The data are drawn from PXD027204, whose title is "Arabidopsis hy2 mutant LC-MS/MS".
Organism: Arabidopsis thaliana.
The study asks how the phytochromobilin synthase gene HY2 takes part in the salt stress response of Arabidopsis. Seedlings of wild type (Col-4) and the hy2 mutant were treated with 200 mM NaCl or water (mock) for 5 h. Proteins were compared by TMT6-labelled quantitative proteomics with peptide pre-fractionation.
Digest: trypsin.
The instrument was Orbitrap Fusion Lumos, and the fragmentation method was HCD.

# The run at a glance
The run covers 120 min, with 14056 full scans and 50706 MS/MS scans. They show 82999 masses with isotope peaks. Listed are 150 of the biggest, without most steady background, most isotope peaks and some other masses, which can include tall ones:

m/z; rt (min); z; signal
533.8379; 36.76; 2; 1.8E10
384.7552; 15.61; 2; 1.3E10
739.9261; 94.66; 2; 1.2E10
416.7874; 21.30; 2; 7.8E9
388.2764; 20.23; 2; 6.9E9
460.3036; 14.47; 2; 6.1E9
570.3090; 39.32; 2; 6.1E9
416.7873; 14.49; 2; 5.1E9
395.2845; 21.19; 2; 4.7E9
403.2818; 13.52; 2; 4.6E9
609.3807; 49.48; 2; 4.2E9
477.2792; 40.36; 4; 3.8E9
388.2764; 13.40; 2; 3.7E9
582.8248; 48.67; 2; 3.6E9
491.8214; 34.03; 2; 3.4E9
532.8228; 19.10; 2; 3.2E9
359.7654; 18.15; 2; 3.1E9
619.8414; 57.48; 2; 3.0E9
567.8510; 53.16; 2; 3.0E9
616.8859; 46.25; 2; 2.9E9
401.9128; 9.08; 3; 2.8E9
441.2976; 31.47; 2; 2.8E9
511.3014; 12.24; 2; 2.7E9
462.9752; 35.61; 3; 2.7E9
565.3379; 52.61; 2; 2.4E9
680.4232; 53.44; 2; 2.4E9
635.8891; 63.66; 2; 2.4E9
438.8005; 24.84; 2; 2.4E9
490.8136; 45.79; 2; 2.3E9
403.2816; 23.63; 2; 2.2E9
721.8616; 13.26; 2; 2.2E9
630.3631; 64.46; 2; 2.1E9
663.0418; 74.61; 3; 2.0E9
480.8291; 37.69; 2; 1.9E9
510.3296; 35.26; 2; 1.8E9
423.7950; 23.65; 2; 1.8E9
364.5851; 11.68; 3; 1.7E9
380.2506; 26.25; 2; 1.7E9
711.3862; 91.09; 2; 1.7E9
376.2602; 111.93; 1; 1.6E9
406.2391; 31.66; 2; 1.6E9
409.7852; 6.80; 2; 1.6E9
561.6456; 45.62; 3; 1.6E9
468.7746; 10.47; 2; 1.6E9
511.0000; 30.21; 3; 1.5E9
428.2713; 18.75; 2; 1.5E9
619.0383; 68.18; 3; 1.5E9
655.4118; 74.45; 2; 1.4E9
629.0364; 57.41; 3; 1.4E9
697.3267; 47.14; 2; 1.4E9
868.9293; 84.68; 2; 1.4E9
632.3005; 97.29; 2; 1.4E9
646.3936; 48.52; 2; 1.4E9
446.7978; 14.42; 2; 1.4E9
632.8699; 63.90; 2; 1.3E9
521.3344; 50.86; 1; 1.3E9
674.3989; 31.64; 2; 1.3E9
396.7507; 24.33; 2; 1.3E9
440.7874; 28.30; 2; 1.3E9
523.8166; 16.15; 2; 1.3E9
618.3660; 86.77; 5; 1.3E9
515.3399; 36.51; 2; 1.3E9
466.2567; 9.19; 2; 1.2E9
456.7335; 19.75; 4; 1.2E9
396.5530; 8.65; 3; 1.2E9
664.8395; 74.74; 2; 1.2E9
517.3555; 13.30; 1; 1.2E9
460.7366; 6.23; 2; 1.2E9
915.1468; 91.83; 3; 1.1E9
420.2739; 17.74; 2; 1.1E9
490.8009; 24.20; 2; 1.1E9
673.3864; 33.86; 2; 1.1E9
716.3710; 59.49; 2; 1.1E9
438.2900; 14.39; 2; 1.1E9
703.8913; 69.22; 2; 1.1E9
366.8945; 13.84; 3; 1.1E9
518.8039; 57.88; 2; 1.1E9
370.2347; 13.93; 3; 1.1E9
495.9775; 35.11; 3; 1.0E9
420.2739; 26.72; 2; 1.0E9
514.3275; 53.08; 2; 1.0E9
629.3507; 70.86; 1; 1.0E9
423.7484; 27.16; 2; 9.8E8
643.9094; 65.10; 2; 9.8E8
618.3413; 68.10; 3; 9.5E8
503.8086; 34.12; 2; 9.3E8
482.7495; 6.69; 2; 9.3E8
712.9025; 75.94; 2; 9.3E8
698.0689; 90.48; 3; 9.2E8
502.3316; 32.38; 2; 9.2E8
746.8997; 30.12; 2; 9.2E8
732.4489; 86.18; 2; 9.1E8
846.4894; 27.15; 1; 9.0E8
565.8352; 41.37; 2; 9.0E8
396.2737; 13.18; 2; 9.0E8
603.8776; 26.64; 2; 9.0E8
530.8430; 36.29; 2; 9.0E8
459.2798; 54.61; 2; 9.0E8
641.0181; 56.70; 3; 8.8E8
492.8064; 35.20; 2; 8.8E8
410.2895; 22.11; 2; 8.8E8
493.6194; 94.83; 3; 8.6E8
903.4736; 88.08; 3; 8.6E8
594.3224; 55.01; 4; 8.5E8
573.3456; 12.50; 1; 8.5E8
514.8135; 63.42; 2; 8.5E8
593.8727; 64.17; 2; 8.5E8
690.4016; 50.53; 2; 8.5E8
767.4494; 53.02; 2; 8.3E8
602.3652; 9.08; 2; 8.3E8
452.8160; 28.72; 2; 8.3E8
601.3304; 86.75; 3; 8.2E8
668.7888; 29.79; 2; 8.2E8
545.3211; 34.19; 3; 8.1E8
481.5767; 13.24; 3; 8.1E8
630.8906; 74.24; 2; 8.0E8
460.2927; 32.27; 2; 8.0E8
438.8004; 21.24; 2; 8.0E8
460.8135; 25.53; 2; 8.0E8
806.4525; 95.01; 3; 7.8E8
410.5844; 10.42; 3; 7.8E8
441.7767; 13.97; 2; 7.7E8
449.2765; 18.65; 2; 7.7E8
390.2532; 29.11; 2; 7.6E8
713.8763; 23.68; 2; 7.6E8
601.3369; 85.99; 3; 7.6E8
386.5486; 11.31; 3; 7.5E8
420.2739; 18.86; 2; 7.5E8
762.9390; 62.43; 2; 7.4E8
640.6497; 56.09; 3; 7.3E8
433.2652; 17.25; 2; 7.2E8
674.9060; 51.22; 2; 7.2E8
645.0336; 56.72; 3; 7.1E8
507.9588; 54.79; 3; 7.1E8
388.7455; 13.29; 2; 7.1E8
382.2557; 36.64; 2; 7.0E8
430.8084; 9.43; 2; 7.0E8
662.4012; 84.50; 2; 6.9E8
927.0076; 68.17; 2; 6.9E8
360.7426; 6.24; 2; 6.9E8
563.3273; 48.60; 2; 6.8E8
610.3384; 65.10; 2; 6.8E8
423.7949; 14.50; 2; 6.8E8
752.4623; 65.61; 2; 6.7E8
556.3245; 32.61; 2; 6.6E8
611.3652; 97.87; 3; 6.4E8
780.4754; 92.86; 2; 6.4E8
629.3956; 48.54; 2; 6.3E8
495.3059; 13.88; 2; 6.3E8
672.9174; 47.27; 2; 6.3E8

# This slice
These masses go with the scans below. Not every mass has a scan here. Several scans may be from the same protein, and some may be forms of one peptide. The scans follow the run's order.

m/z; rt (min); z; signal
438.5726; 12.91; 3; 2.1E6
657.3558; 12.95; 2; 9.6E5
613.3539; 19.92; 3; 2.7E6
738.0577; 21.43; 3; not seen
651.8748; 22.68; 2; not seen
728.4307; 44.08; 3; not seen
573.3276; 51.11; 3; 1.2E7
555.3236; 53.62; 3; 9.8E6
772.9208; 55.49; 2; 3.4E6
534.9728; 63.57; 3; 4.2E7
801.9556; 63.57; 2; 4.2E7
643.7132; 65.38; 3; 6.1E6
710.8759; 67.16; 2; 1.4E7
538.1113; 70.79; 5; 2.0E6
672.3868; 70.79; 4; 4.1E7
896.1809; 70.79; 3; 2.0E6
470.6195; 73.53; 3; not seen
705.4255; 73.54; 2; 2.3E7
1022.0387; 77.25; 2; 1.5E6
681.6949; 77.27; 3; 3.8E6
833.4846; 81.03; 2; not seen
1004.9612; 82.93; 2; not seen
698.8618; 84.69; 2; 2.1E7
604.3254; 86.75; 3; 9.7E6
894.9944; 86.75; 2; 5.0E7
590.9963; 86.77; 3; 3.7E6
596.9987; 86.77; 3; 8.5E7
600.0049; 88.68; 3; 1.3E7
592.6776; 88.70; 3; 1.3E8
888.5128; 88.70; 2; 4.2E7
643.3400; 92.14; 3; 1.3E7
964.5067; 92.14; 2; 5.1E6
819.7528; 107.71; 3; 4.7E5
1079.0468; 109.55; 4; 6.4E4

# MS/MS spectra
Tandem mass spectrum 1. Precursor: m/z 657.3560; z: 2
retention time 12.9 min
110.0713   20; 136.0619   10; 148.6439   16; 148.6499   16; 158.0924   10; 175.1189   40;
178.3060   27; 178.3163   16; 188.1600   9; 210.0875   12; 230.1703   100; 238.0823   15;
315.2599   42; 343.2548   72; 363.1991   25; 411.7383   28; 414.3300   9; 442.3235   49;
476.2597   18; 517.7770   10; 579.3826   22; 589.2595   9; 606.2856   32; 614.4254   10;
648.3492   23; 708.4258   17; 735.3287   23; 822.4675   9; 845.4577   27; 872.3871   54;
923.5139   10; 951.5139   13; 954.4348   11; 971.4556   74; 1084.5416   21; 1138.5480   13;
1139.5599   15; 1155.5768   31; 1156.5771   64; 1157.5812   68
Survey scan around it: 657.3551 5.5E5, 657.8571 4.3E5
Ions assigned:
110.07	imm. H
158.09	y1-NH3
175.12	y1
230.17	cleaved tag
315.26	a1
343.25	b1
363.20	y3
411.74	b5²⁺
414.33	a2
442.32	b2
476.26	b6²⁺
517.78	b7-H2O²⁺
579.38	b3
589.26	y5-NH3
606.29	y5
648.35	precursor-H2O²⁺
708.43	b4
735.33	y6
822.47	b5
872.39	y7
923.51	a6
951.51	b6
954.43	y8-NH3
971.46	y8
Assignment: [TMT6plex]-IVHENETSR [99%]

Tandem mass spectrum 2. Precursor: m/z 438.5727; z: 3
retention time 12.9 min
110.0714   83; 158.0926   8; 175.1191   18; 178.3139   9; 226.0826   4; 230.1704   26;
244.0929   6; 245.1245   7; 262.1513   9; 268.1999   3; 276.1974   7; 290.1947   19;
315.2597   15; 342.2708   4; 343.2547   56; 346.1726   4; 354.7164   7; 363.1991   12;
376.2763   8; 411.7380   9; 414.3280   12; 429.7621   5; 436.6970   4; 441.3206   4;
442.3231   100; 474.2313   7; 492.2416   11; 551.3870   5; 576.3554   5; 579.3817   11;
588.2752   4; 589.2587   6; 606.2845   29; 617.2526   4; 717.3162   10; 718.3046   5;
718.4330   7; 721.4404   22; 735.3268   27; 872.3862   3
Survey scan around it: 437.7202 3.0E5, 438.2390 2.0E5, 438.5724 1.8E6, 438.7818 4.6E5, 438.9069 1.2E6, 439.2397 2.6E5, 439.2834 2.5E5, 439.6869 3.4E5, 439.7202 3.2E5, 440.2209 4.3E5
The same neutral mass as scan 1, at another charge and at about the same time. Shared peaks include that scan's b2, b3, b5²⁺, y1, y3, y5, y6 and y7.
Ions assigned:
110.07	imm. H
158.09	y1-NH3
175.12	y1
226.08	internal EN-H2O
230.17	cleaved tag
244.09	internal EN
245.12	y2-NH3
262.15	y2
290.19	b3²⁺
315.26	a1
343.25	b1
346.17	y3-NH3
354.72	b4²⁺
363.20	y3
411.74	b5²⁺
414.33	a2
436.70	y7²⁺
442.32	b2
474.23	y4-H2O
492.24	y4
551.39	a3
579.38	b3
588.28	y5-H2O
589.26	y5-NH3
606.28	y5
717.32	y6-H2O
718.30	y6-NH3
735.33	y6
872.39	y7
Assignment: [TMT6plex]-IVHENETSR [99%]

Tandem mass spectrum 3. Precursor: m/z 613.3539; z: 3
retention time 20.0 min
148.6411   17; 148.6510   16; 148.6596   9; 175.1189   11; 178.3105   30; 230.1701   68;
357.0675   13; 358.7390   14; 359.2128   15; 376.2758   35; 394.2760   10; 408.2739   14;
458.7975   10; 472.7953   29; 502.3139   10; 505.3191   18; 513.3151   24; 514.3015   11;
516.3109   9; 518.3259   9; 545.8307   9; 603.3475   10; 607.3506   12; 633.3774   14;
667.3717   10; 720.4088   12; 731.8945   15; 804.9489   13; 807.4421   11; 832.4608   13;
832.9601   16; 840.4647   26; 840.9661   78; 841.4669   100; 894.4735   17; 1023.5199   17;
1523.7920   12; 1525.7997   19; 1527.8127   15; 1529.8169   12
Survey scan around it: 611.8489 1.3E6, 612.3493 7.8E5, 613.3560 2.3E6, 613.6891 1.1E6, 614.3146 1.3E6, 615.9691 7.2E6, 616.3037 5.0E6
Ions assigned:
230.17	cleaved tag
358.74	b2²⁺
359.21	b1
376.28	y1
408.27	b3²⁺
472.80	b4²⁺
505.32	y2
516.31	b5²⁺
603.35	b7²⁺
607.35	precursor-H2O³⁺
633.38	y3
667.37	b8²⁺
720.41	y4
731.89	b9²⁺
807.44	y5
894.47	y6
1023.52	y7
Assignment: [TMT6plex]-EK[TMT6plex]VESSSQEK[TMT6plex] [99%]

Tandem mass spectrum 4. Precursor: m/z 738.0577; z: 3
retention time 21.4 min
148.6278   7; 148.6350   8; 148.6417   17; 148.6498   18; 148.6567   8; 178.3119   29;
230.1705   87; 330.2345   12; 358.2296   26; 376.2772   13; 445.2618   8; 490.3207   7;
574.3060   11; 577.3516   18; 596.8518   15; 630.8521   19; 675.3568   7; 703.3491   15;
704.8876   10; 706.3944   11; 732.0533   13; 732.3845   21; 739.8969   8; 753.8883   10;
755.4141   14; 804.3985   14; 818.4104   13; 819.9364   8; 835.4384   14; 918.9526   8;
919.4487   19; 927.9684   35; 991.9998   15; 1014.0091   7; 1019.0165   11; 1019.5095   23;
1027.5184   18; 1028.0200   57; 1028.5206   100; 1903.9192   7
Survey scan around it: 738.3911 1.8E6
Ions assigned:
230.17	cleaved tag
330.23	a1
358.23	b1
376.28	y1
445.26	b2
490.32	y2
574.31	b3
577.35	y3
596.85	y6²⁺
675.36	a4
703.35	b4
704.89	y8²⁺
706.39	y4
732.05	precursor-H2O³⁺
732.38	precursor-NH3³⁺
753.89	b9²⁺
755.41	y9²⁺
804.40	b5
818.41	b10²⁺
819.94	y10²⁺
835.44	y5
918.95	b12²⁺
927.97	y12²⁺
Assignment: [TMT6plex]-QSEETSEK[TMT6plex]EESNK[TMT6plex] [99%]

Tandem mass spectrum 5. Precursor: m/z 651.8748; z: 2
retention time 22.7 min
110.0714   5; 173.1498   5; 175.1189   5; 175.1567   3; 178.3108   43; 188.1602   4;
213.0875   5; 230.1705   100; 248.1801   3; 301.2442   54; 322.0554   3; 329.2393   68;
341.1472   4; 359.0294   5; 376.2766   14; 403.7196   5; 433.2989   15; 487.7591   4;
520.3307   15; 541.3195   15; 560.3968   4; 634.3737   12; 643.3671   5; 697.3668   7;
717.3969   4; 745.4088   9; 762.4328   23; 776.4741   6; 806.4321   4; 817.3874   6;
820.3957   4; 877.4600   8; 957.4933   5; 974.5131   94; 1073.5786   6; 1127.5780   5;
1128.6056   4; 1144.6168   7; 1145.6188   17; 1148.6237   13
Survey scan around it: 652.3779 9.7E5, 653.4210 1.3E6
Ions assigned:
213.09	internal PD
230.17	cleaved tag
301.24	a1
329.24	b1
341.15	internal PDQ
376.28	y1
433.30	y2
487.76	y7²⁺
520.33	y3
541.32	b3
634.37	y4
643.37	precursor-NH3²⁺
745.41	y5-NH3
762.43	y5
877.46	y6
957.49	y7-NH3
974.51	y7
Assignment: [TMT6plex]-VPDQNSGK[TMT6plex] [99%]

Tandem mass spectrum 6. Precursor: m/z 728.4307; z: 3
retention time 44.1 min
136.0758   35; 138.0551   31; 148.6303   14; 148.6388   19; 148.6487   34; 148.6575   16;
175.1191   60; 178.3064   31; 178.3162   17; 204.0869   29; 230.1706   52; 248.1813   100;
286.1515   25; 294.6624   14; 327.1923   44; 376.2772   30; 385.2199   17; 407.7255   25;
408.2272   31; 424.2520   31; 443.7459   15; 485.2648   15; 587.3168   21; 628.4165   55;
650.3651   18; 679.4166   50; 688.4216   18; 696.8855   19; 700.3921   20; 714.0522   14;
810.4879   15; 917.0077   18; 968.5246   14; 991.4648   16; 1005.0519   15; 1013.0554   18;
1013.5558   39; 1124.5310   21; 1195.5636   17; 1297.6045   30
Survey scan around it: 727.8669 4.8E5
Ions assigned: no assignments
Assignment: not identified

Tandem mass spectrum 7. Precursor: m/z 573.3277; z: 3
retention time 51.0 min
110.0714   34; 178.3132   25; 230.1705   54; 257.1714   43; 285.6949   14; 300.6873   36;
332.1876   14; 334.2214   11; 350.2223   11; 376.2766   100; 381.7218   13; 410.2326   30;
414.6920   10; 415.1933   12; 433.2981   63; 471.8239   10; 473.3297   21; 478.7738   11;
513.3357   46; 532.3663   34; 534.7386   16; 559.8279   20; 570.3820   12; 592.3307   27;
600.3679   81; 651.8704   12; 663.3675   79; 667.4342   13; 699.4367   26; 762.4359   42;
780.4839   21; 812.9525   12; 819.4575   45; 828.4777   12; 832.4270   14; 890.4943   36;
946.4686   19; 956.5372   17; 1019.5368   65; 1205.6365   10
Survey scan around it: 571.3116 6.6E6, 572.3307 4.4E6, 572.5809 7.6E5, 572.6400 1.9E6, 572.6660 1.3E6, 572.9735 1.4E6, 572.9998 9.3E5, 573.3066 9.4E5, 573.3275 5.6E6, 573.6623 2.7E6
Ions assigned:
110.07	imm. H
230.17	cleaved tag
257.17	y2²⁺
300.69	y3²⁺
350.22	y4²⁺
376.28	y1
478.77	y7²⁺
513.34	y2
592.33	b3
600.37	y3
663.37	b4
699.44	y4
762.44	b5
819.46	b6
828.48	y5
890.49	b7
956.54	y7
1019.54	b8
1205.64	b10
Assignment: [TMT6plex]-FNTAVGAEVSHK[TMT6plex] [99%]

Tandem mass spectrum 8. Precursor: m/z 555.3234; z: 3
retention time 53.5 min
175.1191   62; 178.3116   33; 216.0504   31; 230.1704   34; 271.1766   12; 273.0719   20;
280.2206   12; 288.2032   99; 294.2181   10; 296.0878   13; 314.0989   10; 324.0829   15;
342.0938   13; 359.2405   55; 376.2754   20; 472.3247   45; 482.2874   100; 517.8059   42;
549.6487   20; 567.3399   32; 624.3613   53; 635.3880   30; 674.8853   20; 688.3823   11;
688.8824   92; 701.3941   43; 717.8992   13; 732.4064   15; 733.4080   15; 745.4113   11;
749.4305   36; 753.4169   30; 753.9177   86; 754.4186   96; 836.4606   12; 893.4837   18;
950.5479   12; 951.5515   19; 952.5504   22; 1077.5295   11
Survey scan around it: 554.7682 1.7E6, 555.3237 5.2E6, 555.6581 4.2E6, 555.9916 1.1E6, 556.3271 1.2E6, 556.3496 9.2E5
Ions assigned:
175.12	y1
230.17	cleaved tag
271.18	y2-NH3
288.20	y2
294.22	b1²⁺
359.24	b2-NH3²⁺
482.29	b4²⁺
517.81	b5²⁺
549.65	precursor-NH3³⁺
567.34	b6²⁺
624.36	b7²⁺
688.88	b8²⁺
701.39	y6
1077.53	y9
Assignment: [TMT6plex]-K[TMT6plex]FNDAVNEIR [99%]

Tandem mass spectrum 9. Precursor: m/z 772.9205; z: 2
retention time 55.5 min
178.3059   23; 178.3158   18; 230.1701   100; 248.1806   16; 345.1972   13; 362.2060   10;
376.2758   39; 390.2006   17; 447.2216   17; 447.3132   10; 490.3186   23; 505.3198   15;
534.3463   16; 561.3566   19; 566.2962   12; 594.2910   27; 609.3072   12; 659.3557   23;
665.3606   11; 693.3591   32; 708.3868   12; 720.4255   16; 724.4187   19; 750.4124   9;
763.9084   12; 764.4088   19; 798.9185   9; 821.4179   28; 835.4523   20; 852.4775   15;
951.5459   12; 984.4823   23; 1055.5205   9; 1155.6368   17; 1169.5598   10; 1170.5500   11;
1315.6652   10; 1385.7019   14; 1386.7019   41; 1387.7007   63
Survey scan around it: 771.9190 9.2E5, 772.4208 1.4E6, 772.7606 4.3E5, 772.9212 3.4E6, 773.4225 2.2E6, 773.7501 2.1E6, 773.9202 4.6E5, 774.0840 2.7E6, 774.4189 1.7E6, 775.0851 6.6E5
Ions assigned:
230.17	cleaved tag
362.21	a1
376.28	y1
390.20	b1
447.22	b2
490.32	y2
561.36	y3
566.30	a3
594.29	b3
665.36	a4
693.36	b4
724.42	y4
763.91	precursor-H2O²⁺
764.41	precursor-NH3²⁺
821.42	b5
835.45	y5-NH3
852.48	y5
951.55	y6
984.48	b6
1055.52	b7
1155.64	y8
1169.56	b8
Assignment: [TMT6plex]-C[Carbamidomethyl]GFVQYANK[TMT6plex] [99%]

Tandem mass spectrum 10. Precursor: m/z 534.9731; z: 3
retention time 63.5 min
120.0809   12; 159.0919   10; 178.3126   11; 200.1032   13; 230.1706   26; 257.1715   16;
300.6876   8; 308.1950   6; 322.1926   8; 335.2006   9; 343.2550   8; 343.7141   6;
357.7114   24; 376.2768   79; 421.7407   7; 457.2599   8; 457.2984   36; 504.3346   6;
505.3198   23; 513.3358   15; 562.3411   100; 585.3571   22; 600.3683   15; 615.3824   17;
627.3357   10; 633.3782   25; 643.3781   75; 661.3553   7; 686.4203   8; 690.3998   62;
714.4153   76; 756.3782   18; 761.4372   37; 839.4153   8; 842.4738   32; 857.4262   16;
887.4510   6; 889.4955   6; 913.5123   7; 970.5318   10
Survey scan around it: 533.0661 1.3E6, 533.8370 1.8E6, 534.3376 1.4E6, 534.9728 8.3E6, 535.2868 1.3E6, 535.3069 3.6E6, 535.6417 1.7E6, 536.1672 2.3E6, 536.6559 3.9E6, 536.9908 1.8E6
Ions assigned:
159.09	imm. W
200.10	internal AQ
230.17	cleaved tag
343.26	b1
376.28	y1
457.30	b2
505.32	y2
562.34	y3
615.38	a3
633.38	y4
643.38	b3
686.42	a4
690.40	y5
714.42	b4
761.44	y6
842.47	b5
889.50	y7
913.51	b6
970.53	b7
Assignment: [TMT6plex]-LNWAQAGAGEK[TMT6plex] [99%]

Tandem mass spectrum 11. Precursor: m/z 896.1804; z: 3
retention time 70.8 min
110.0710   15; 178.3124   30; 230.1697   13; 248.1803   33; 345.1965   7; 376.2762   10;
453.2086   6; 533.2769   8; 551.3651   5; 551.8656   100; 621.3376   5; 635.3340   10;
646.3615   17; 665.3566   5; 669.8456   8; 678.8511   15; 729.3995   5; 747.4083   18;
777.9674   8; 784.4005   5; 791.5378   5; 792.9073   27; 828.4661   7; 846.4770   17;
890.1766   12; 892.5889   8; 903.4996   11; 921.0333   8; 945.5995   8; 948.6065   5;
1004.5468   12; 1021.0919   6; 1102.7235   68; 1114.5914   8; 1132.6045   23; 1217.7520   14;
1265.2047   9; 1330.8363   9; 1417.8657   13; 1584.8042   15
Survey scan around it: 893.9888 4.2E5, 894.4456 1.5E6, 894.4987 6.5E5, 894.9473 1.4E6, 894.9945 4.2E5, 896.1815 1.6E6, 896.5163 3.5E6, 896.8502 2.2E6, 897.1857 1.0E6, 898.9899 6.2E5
Ions assigned:
110.07	imm. H
230.17	cleaved tag
345.20	b1
453.21	internal HSLD
533.28	b3
635.33	b10²⁺
646.36	b4
669.85	b11-H2O²⁺
678.85	b11²⁺
729.40	b5-H2O
747.41	b5
784.40	b13-NH3²⁺
792.91	b13²⁺
828.47	b6-H2O
846.48	b6
903.50	b7
1004.55	b8
1114.59	b9-H2O
1132.60	b9
1584.80	b13
Assignment: [TMT6plex]-DSTITVGTQHSLDPLTSVK[TMT6plex]AR at M+2 [90%]

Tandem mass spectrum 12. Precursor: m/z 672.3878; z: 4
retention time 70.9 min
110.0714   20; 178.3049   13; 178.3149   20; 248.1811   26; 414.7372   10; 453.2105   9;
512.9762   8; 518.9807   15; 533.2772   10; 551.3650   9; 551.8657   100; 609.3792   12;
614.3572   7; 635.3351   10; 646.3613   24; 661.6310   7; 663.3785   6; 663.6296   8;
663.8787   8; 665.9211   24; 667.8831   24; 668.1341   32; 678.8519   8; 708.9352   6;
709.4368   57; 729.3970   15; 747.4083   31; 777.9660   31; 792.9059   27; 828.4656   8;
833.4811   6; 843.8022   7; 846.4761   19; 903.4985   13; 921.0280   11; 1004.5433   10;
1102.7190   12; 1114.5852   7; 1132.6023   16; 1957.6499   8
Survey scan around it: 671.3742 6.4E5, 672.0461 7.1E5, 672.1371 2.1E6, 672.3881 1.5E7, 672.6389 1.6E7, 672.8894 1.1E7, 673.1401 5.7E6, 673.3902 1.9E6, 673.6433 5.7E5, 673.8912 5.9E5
Ions assigned:
110.07	imm. H
453.21	internal HSLD
533.28	b3
635.34	b10²⁺
646.36	b4
678.85	b11²⁺
729.40	b5-H2O
747.41	b5
792.91	b13²⁺
828.47	b6-H2O
846.48	b6
903.50	b7
1004.54	b8
1114.59	b9-H2O
1132.60	b9
Assignment: [TMT6plex]-DSTITVGTQHSLDPLTSVK[TMT6plex]AR at M+2 [90%]

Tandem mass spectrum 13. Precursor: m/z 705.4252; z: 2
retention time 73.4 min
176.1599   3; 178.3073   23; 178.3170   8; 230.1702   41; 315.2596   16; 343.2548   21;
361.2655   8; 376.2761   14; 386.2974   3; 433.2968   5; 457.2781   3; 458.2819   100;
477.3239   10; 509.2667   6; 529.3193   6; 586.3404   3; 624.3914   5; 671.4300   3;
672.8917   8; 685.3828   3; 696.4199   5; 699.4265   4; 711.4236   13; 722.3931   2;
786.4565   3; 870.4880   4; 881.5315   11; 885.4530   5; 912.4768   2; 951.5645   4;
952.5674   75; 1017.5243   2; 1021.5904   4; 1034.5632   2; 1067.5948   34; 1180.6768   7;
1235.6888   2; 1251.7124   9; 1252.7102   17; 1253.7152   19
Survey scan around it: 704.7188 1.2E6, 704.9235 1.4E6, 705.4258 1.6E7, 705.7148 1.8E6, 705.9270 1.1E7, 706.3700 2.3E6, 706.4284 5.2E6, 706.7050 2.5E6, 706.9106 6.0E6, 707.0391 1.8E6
Ions assigned:
230.17	cleaved tag
315.26	a1
343.25	b1
376.28	y1
458.28	b2
477.32	y2
529.32	b3
586.34	b4
624.39	y3
671.43	a5
696.42	precursor-H2O²⁺
699.43	b5
711.42	y4
786.46	b6
881.53	y6
952.57	y7
1067.59	y8
Assignment: [TMT6plex]-IN[Deamidated]AGLSFTK[TMT6plex] [99%]

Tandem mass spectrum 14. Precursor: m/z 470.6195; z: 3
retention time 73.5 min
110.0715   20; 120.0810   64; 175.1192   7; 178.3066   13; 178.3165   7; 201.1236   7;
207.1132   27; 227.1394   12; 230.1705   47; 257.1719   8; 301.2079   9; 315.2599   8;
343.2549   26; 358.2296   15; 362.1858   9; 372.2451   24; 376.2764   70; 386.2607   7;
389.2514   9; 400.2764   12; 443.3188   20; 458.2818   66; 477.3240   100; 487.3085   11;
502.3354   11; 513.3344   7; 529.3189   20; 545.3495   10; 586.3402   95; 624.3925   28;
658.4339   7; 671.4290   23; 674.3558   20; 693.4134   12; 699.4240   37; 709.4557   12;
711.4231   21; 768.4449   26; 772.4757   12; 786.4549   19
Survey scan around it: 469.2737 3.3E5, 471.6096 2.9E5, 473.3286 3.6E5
Same neutral mass as scan 13, in a different charge state and at about the same time. Shared peaks include that scan's b3, b4, b5, b6, y1, y2, y3 and y4.
Ions assigned:
120.08	imm. F
201.12	internal LS
230.17	cleaved tag
315.26	a1
343.25	b1
376.28	y1
458.28	b2
477.32	y2
529.32	b3
586.34	b4
624.39	y3
671.43	a5
693.41	y4-H2O
699.42	b5
711.42	y4
768.44	b6-H2O
786.45	b6
Assignment: [TMT6plex]-IN[Deamidated]AGLSFTK[TMT6plex] [99%]

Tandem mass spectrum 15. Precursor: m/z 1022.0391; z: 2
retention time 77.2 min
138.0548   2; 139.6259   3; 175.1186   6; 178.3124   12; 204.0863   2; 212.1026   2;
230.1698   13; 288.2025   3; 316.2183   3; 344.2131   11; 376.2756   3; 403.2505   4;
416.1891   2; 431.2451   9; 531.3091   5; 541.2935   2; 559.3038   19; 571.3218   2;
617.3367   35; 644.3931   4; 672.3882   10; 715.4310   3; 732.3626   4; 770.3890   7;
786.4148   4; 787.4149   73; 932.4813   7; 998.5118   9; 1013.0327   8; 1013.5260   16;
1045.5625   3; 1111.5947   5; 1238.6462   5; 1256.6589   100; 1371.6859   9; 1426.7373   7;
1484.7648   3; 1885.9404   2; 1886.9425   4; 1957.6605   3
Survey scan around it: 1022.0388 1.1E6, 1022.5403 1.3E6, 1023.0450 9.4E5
Ions assigned:
175.12	y1
212.10	internal PN
230.17	cleaved tag
316.22	a1
344.21	b1
403.25	a2
416.19	y4-NH3
431.25	b2
531.31	a3
541.29	b3-H2O
559.30	b3
617.34	y6
644.39	a4
672.39	b4
732.36	y7
770.39	b5-NH3
787.41	b5
932.48	y9
998.51	b7
1013.03	precursor-H2O²⁺
1013.53	precursor-NH3²⁺
1045.56	y10
1111.59	b8
1238.65	y12-H2O
1256.66	y12
1371.69	y13
1426.74	b11
1484.76	y14
Assignment: [TMT6plex]-NSQIDPNISLDALSGNR [99%]

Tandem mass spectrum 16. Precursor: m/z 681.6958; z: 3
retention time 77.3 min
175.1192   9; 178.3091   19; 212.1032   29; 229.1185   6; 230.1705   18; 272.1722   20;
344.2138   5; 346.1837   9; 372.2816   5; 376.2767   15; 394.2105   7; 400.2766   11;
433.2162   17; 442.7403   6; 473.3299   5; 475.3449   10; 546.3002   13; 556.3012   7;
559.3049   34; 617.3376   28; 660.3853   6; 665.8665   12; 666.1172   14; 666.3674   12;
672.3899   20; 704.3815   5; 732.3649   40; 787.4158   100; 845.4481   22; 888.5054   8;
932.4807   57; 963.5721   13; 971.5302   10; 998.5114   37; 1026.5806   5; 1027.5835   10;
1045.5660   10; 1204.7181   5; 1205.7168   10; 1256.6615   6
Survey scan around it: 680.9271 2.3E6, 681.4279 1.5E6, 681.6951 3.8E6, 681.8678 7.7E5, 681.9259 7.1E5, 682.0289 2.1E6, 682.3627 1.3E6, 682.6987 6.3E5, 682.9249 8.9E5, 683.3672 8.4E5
The same neutral mass as scan 15, at another charge and at about the same time. The peaks in common include that scan's b5, b7, y1, y6, y7, y9, y10 and y12.
Ions assigned:
175.12	y1
212.10	internal PN
229.12	internal ID
230.17	cleaved tag
344.21	b1
346.18	y3
433.22	y4
546.30	y5
559.30	b3
617.34	y6
672.39	b4
732.36	y7
787.42	b5
845.45	y8
932.48	y9
998.51	b7
1045.57	y10
1256.66	y12
Assignment: [TMT6plex]-NSQIDPNISLDALSGNR [99%]

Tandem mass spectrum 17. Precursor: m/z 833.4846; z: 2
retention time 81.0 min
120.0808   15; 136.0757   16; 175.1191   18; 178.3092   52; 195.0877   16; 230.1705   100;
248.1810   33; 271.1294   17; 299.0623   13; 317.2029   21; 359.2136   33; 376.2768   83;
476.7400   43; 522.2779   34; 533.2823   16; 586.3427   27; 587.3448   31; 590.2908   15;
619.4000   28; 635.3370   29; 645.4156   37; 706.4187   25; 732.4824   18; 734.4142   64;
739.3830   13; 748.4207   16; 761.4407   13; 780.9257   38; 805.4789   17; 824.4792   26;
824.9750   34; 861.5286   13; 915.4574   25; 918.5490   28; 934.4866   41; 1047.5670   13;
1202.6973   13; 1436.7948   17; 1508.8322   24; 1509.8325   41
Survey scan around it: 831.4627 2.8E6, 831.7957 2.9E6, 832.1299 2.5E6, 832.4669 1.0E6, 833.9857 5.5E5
Ions assigned:
120.08	imm. F
230.17	cleaved tag
317.20	b1
376.28	y1
619.40	y4
635.34	b4
732.48	y5
748.42	b5
824.48	precursor-H2O²⁺
824.98	precursor-NH3²⁺
861.53	y6
918.55	y7
934.49	b7
1047.57	b8
1202.70	y10
Assignment: [TMT6plex]-SFGNLGEIGSVK[TMT6plex] [99%]

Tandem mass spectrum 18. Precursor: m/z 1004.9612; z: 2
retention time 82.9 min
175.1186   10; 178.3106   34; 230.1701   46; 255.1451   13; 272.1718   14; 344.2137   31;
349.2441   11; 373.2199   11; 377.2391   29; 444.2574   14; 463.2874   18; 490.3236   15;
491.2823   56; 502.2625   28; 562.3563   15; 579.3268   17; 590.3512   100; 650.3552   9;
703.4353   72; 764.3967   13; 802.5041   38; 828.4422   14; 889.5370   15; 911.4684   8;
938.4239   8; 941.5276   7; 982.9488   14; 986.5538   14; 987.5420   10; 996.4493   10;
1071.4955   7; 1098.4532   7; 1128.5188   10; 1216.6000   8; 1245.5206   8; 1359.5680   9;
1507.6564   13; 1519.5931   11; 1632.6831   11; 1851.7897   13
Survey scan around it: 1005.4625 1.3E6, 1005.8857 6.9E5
Ions assigned:
175.12	y1
230.17	cleaved tag
255.15	y2-NH3
272.17	y2
349.24	a1
373.22	y3
377.24	b1
490.32	b2
502.26	y4
650.36	b3
764.40	b4
911.47	b5
938.42	y8
996.45	precursor-NH3²⁺
1071.50	b6
1098.45	y9
1128.52	b7
1245.52	y10
1359.57	y11
1507.66	b10
1519.59	y12
1632.68	y13
Assignment: [TMT6plex]-FIC[Carbamidomethyl]NFC[Carbamidomethyl]GYTDETPR [99%]

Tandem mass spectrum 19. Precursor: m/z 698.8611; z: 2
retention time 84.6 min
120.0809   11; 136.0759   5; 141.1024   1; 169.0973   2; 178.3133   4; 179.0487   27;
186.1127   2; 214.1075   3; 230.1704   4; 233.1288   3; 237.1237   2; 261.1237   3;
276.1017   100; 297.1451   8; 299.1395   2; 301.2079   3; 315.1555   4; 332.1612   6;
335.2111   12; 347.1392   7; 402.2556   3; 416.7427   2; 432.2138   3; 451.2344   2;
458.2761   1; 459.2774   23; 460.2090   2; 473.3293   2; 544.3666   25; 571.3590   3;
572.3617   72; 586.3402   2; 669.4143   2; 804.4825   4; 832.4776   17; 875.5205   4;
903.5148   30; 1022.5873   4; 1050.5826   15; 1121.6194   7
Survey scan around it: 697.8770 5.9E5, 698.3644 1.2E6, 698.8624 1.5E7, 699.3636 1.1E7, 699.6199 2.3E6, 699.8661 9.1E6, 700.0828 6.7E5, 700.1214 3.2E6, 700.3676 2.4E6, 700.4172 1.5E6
Ions assigned:
120.08	imm. F
136.08	imm. Y
141.10	internal AP-CO
169.10	internal AP
179.05	y1
230.17	cleaved tag
233.13	internal PY-CO
261.12	internal PY
276.10	y2
301.21	b1
332.16	internal PYA
347.14	y3
402.26	b2
459.28	b3
544.37	a4
572.36	b4
669.41	b5
804.48	a6
832.48	b6
875.52	a7
903.51	b7
1022.59	a8
1050.58	b8
1121.62	b9
Assignment: [TMT6plex]-ATGIPYAFAPC[Carbamidomethyl] [99%]

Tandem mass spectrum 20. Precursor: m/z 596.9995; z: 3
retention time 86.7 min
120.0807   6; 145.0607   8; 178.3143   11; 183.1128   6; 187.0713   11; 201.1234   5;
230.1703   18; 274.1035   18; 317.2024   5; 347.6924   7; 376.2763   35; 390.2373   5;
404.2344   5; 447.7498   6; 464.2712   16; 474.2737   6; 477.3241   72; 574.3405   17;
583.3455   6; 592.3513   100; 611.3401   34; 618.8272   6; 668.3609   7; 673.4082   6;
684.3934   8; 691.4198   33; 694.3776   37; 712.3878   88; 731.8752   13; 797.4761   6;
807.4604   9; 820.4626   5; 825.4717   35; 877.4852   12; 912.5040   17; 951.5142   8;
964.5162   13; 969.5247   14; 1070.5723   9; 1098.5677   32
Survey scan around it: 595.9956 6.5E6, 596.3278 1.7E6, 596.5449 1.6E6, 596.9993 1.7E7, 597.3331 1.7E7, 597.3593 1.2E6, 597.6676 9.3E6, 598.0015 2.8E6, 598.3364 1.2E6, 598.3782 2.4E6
Ions assigned:
120.08	imm. F
145.06	internal SG
183.11	internal IS-H2O
187.07	internal GE
201.12	internal IS
230.17	cleaved tag
274.10	internal SGE
317.20	b1
376.28	y1
464.27	b2
477.32	y2
574.34	y3-H2O
583.35	a3
592.35	y3
611.34	b3
673.41	y4-H2O
684.39	a4
691.42	y4
694.38	b4-H2O
712.39	b4
797.48	a5
807.46	b5-H2O
820.46	y5
825.47	b5
877.49	y6
912.50	b6
951.51	b7-H2O
964.52	y7
969.52	b7
1070.57	a8
1098.57	b8
Assignment: [TMT6plex]-SFFTISGEVDTK[TMT6plex] [99%]

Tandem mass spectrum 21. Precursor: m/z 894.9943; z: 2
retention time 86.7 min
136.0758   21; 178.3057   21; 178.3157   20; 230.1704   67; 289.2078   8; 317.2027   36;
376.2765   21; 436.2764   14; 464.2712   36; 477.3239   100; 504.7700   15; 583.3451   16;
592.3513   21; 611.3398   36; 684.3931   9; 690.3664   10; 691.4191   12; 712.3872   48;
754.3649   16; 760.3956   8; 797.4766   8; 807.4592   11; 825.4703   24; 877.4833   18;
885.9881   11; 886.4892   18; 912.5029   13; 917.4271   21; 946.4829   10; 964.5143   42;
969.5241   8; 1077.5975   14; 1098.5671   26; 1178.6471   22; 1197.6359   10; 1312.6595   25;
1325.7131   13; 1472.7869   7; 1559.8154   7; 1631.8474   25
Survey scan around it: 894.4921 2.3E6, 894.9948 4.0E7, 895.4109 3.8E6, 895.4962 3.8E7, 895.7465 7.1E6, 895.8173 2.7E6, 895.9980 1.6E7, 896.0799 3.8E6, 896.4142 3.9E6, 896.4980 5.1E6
The same neutral mass as scan 20, in a different charge state and at about the same time. Recurring here: that scan's b7, b8, y1, y2, y3, y4, y6 and y7.
Ions assigned:
230.17	cleaved tag
289.21	a1
317.20	b1
376.28	y1
436.28	a2
464.27	b2
477.32	y2
583.35	a3
592.35	y3
611.34	b3
684.39	a4
691.42	y4
712.39	b4
797.48	a5
807.46	b5-H2O
825.47	b5
877.48	y6
885.99	precursor-H2O²⁺
886.49	precursor-H2O²⁺ M+1
912.50	b6
964.51	y7
969.52	b7
1077.60	y8
1098.57	b8
1178.65	y9
1197.64	b9
1312.66	b10
1325.71	y10
1472.79	y11
Assignment: [TMT6plex]-SFFTISGEVDTK[TMT6plex] [99%]

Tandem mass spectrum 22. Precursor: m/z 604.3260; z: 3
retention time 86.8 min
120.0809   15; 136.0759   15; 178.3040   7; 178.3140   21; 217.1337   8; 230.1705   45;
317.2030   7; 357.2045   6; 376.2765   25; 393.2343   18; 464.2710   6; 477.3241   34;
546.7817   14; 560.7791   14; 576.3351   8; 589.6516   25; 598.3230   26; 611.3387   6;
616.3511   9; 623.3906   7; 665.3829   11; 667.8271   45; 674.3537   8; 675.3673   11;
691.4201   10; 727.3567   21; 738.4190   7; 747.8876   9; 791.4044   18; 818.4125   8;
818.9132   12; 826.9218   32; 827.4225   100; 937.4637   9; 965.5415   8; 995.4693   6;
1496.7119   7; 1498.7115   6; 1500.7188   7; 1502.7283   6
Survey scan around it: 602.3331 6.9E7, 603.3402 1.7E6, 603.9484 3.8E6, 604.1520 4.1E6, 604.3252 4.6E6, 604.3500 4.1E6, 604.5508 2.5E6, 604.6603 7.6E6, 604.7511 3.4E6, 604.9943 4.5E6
Relative to scan 20, the neutral mass is about 21.98 Da heavier. The peaks in common include scan 20's b1, b2, b3, y1, y2 and y4.
Ions assigned:
120.08	imm. F
230.17	cleaved tag
317.20	b1
376.28	y1
464.27	b2
477.32	y2
598.32	precursor-H2O³⁺
611.34	b3
674.35	y10²⁺
691.42	y4
747.89	y11²⁺
Assignment: [TMT6plex]-SFFTISGEVDTK[TMT6plex] + a sodium ion in place of a proton (+21.982 Da) (site open) [90%]

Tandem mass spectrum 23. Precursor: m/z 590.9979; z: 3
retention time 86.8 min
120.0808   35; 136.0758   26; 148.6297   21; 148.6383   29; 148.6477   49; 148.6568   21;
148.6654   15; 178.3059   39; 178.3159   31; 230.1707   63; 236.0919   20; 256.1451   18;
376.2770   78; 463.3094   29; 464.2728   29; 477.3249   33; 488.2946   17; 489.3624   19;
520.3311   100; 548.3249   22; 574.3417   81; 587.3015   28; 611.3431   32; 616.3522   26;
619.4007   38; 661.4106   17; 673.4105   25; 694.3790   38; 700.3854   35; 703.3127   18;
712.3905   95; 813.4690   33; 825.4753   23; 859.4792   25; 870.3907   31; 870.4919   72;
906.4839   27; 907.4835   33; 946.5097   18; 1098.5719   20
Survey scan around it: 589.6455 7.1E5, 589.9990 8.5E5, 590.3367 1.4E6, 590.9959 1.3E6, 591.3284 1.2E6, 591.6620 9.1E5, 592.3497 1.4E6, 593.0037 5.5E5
Relative to scan 21, the neutral mass is about 18.00 Da lighter. Shared peaks include that scan's b2, b3, b4, b5, b8, y1 and y2. Shifted by that mass: scan 21's y3 to 574.34, y4 to 673.41, y6 to 859.48, y7 to 946.51.
Ions assigned:
120.08	imm. F
230.17	cleaved tag
376.28	y1
464.27	b2
477.32	y2
574.34	y3
611.34	b3
673.41	y4
694.38	b4-H2O
712.39	b4
825.48	b5
859.48	y6
946.51	y7
1098.57	b8
Assignment: [TMT6plex]-SFFTISGEVD[Dehydrated]TK[TMT6plex] [90%]

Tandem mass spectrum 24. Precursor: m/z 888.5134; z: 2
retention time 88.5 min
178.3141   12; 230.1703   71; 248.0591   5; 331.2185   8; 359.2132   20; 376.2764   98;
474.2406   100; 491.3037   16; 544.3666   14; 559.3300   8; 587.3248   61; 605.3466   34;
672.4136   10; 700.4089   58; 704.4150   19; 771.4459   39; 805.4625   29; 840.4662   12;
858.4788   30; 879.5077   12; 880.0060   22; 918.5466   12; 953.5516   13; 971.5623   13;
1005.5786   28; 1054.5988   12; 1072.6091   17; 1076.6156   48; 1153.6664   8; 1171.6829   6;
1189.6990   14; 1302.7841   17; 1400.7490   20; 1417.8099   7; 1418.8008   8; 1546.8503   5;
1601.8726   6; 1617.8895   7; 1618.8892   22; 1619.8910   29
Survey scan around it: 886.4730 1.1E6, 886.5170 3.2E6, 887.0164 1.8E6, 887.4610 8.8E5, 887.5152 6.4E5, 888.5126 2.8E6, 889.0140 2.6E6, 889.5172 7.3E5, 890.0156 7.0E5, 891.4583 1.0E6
Ions assigned:
230.17	cleaved tag
331.22	a1
359.21	b1
376.28	y1
474.24	b2
491.30	y2
559.33	a3
587.32	b3
605.35	y3
672.41	a4
700.41	b4
704.42	y4
771.45	b5
805.46	y5
840.47	b6-H2O
858.48	b6
879.51	precursor-H2O²⁺
880.01	precursor-NH3²⁺
918.55	y6
953.55	b7-H2O
971.56	b7
1005.58	y7
1054.60	b8-H2O
1072.61	b8
1076.62	y8
1153.67	b9-H2O
1171.68	b9
1189.70	y9
1302.78	y10
1400.75	b11
1417.81	y11
Assignment: [TMT6plex]-EDLIASLTVNDK[TMT6plex] [99%]

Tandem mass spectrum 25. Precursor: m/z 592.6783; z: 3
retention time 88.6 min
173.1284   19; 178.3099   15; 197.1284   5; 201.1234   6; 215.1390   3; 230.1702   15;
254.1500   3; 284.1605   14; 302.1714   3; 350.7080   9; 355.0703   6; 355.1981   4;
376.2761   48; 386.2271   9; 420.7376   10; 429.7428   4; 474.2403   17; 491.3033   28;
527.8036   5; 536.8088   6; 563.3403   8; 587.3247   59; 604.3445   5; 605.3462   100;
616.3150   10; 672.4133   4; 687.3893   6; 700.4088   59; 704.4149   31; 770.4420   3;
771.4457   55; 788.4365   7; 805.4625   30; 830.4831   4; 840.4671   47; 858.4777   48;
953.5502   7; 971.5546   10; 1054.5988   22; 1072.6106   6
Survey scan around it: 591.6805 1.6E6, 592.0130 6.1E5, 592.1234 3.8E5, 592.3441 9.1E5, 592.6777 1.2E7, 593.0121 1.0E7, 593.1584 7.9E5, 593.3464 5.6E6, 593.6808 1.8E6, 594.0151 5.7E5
The same neutral mass as scan 24, in a different charge state and at about the same time. Recurring here: scan 24's b6, b7, b8, y1, y2, y3, y4 and y5.
Ions assigned:
173.13	internal SL-CO
197.13	internal LT-H2O
201.12	internal SL
215.14	internal LT
230.17	cleaved tag
284.16	internal SLT-H2O
302.17	internal SLT
376.28	y1
474.24	b2
491.30	y2
587.32	b3
605.35	y3
672.41	a4
687.39	y4-NH3
700.41	b4
704.41	y4
771.45	b5
788.44	y5-NH3
805.46	y5
830.48	a6
840.47	b6-H2O
858.48	b6
953.55	b7-H2O
971.55	b7
1054.60	b8-H2O
1072.61	b8
Assignment: [TMT6plex]-EDLIASLTVNDK[TMT6plex] [99%]

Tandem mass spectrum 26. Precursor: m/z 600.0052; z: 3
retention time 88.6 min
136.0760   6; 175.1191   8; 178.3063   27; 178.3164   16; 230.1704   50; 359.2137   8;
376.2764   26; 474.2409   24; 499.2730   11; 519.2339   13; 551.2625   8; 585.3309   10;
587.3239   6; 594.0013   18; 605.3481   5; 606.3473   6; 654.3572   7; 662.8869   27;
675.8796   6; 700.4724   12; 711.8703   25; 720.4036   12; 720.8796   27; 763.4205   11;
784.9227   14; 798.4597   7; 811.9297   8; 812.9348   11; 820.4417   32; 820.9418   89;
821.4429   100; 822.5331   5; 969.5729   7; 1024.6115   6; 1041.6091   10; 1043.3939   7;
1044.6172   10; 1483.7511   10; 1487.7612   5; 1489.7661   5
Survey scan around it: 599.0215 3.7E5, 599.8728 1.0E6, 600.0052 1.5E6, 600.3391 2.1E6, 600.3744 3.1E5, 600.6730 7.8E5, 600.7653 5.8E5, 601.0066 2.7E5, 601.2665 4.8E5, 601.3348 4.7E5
Ions assigned:
230.17	cleaved tag
359.21	b1
376.28	y1
474.24	b2
587.32	b3
594.00	precursor-H2O³⁺
606.35	y9²⁺
662.89	y10²⁺
720.40	y11²⁺
Assignment: [TMT6plex]-EDLIASLTVNDK[TMT6plex], carrying a sodium ion in place of a proton (+21.982 Da) at an undetermined site [35%]

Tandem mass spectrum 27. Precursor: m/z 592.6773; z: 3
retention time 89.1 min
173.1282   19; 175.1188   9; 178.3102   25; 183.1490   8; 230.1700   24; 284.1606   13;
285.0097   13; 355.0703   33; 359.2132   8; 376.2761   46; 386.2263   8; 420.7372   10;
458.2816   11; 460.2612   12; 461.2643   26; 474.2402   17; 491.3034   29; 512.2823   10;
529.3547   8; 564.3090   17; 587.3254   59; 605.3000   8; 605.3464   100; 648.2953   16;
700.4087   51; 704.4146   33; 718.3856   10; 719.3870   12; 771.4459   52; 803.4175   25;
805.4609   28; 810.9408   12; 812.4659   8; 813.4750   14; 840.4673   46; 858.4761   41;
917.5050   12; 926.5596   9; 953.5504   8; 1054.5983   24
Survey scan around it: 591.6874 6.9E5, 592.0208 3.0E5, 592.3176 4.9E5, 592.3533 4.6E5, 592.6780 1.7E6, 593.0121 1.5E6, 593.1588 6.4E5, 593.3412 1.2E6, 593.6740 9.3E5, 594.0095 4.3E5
Same neutral mass as scan 24, in a different charge state. Recurring here: that scan's b4, b5, b6, y1, y2, y3, y4 and y5.
Ions assigned:
230.17	cleaved tag
359.21	b1
376.28	y1
474.24	b2
491.30	y2
587.33	b3
605.35	y3
700.41	b4
704.41	y4
771.45	b5
805.46	y5
840.47	b6-H2O
858.48	b6
953.55	b7-H2O
1054.60	b8-H2O
Assignment: [TMT6plex]-EDLIASLTVNDK[TMT6plex] [99%]

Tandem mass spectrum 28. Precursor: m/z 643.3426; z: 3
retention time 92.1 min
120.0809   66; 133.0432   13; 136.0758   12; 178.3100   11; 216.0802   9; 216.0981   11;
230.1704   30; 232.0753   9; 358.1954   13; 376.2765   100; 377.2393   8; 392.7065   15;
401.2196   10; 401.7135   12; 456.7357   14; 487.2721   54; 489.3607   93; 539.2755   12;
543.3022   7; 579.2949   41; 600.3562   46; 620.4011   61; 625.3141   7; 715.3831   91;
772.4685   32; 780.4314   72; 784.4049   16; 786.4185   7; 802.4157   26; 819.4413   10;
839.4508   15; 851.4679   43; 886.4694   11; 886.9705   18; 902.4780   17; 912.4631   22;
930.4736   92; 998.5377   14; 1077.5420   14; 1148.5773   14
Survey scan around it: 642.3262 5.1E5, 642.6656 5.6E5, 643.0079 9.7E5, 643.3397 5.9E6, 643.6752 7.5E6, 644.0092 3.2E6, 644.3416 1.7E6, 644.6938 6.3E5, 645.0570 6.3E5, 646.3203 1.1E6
Ions assigned:
120.08	imm. F
133.04	imm. C(cam)
216.10	internal SQ
230.17	cleaved tag
232.08	internal AC[Carbamidomethyl]
376.28	y1
487.27	b3
489.36	y2
600.36	b4
620.40	y3
715.38	b5
780.43	y4
784.40	b6-H2O
802.42	b6
851.47	y5
902.48	a7
912.46	b7-H2O
930.47	b7
998.54	y6
1077.54	b8
1148.58	b9
Assignment: [TMT6plex]-AADLDSQFAC[Carbamidomethyl]MLK[TMT6plex] [99%]

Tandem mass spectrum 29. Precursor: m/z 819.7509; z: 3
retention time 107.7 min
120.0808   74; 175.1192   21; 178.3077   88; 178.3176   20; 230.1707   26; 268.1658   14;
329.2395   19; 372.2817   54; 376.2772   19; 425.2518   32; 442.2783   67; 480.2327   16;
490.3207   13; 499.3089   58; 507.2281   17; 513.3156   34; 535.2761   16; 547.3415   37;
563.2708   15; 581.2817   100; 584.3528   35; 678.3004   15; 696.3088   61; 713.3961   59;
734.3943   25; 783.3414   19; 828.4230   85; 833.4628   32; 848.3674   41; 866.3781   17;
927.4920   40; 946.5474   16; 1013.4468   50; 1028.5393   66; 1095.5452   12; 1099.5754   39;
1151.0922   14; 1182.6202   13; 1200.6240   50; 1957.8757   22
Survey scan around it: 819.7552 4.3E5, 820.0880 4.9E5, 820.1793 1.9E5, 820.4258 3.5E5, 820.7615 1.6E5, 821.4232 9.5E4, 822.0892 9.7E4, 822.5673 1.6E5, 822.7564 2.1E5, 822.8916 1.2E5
Ions assigned:
120.08	imm. F
175.12	y1
230.17	cleaved tag
268.17	internal PGL
329.24	b1
425.25	y4-NH3
442.28	y4
480.23	b2
513.32	y5
563.27	b3-H2O
581.28	b3
584.35	y6
678.30	b4-H2O
696.31	b4
713.40	y7
783.34	b5
828.42	y8
866.38	b6-H2O
927.49	y9
1013.45	b7-H2O
1028.54	y10
1099.58	y11
1182.62	y12-H2O
1200.62	y12
Assignment: [TMT6plex]-VC[Trioxidation]TDSTFLITATVDEAAPGLR [90%]

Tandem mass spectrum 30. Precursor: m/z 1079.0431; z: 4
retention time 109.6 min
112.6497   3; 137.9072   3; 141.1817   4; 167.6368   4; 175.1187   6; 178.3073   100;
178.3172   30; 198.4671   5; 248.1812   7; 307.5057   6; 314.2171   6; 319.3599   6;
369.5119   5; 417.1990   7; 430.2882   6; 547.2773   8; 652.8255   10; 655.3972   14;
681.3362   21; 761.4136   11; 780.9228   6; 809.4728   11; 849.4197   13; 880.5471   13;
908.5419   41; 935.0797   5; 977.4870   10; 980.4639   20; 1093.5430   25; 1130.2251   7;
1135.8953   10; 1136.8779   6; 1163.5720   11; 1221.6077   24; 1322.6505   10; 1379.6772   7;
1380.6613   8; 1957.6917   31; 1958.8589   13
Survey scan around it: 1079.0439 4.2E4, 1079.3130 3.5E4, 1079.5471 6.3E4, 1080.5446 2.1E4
Ions assigned: no assignments
Assignment: not identified

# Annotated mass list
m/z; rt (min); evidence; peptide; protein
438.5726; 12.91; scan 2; [TMT6plex]-IVHENETSR; GYF domain-containing protein (F4HSW8)
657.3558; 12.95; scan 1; [TMT6plex]-IVHENETSR; GYF domain-containing protein (F4HSW8)
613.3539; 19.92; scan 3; [TMT6plex]-EK[TMT6plex]VESSSQEK[TMT6plex]; Uncharacterized protein (F4IKG5)
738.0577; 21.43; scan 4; [TMT6plex]-QSEETSEK[TMT6plex]EESNK[TMT6plex]; Uncharacterized protein (F4IKG5)
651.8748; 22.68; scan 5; [TMT6plex]-VPDQNSGK[TMT6plex]; VDAC1
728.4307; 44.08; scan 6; unknown; -
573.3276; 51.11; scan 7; [TMT6plex]-FNTAVGAEVSHK[TMT6plex]; VDAC1
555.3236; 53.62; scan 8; [TMT6plex]-K[TMT6plex]FNDAVNEIR; SEC24C
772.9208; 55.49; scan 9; [TMT6plex]-C[Carbamidomethyl]GFVQYANK[TMT6plex]; RBP45A
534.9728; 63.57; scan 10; [TMT6plex]-LNWAQAGAGEK[TMT6plex]; RBP45A
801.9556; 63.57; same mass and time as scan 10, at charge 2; [TMT6plex]-LNWAQAGAGEK[TMT6plex]; RBP45A
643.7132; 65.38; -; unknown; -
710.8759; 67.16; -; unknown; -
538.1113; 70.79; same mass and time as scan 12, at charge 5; [TMT6plex]-DSTITVGTQHSLDPLTSVK[TMT6plex]AR at M+2; VDAC1
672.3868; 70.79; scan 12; [TMT6plex]-DSTITVGTQHSLDPLTSVK[TMT6plex]AR at M+2; VDAC1
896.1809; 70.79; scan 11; [TMT6plex]-DSTITVGTQHSLDPLTSVK[TMT6plex]AR at M+2; VDAC1
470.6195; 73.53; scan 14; [TMT6plex]-IN[Deamidated]AGLSFTK[TMT6plex]; VDAC1
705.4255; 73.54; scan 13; [TMT6plex]-IN[Deamidated]AGLSFTK[TMT6plex]; VDAC1
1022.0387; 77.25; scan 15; [TMT6plex]-NSQIDPNISLDALSGNR; GYF domain-containing protein (F4HSW8)
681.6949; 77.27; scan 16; [TMT6plex]-NSQIDPNISLDALSGNR; GYF domain-containing protein (F4HSW8)
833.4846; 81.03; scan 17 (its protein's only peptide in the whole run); [TMT6plex]-SFGNLGEIGSVK[TMT6plex]; O3L4 (rests on one peptide)
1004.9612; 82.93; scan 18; [TMT6plex]-FIC[Carbamidomethyl]NFC[Carbamidomethyl]GYTDETPR; SEC24C
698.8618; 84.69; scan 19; [TMT6plex]-ATGIPYAFAPC[Carbamidomethyl]; BGLC1
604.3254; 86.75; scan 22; [TMT6plex]-SFFTISGEVDTK[TMT6plex] plus a sodium ion in place of a proton (+21.982 Da), site not determined; VDAC1
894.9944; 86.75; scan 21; [TMT6plex]-SFFTISGEVDTK[TMT6plex]; VDAC1
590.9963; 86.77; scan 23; [TMT6plex]-SFFTISGEVD[Dehydrated]TK[TMT6plex]; VDAC1
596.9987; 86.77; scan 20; [TMT6plex]-SFFTISGEVDTK[TMT6plex]; VDAC1
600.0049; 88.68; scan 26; [TMT6plex]-EDLIASLTVNDK[TMT6plex] with a sodium ion in place of a proton (+21.982 Da) (unlocalised) (only a guess); VDAC1, if the peptide is right
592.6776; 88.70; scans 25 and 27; [TMT6plex]-EDLIASLTVNDK[TMT6plex]; VDAC1
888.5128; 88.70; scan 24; [TMT6plex]-EDLIASLTVNDK[TMT6plex]; VDAC1
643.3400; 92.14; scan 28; [TMT6plex]-AADLDSQFAC[Carbamidomethyl]MLK[TMT6plex]; SEC24C
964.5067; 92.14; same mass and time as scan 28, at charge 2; [TMT6plex]-AADLDSQFAC[Carbamidomethyl]MLK[TMT6plex]; SEC24C
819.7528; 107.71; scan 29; [TMT6plex]-VC[Trioxidation]TDSTFLITATVDEAAPGLR; VDAC1
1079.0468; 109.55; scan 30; unknown; -

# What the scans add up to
- Scans 1, 2, 15 and 16: 2 peptides of GYF domain-containing protein (At1g27430, F4HSW8). These scans cover residues 82-90 and 721-737 of its 1492 residues.
- Scans 3 and 4: 2 peptides of Uncharacterized protein (At2g22795, F4IKG5). These scans cover residues 475-484 and 674-686 of its 734 residues.
- Scans 5, 7, 11, 12, 13, 14, 20, 21, 22, 23, 24, 25, 27 and 29: 7 peptides of Mitochondrial outer membrane protein porin 1 (VDAC1, Q9SRH5). These scans cover residues 71-91, 98-105, 158-178, 194-205, 210-230 and 249-260 of its 276 residues. Scan 26 may belong here too.
- Scans 8, 18 and 28: 3 peptides of Protein transport protein SEC24 C (SEC24C, Q9M081). These scans cover residues 450-463, 828-840 and 1018-1027 of its 1080 residues.
- Scans 9 and 10: 2 peptides of Polyadenylate-binding protein RBP45A (RBP45A, Q9FPJ8). These scans cover residues 135-145 and 297-305 of its 387 residues.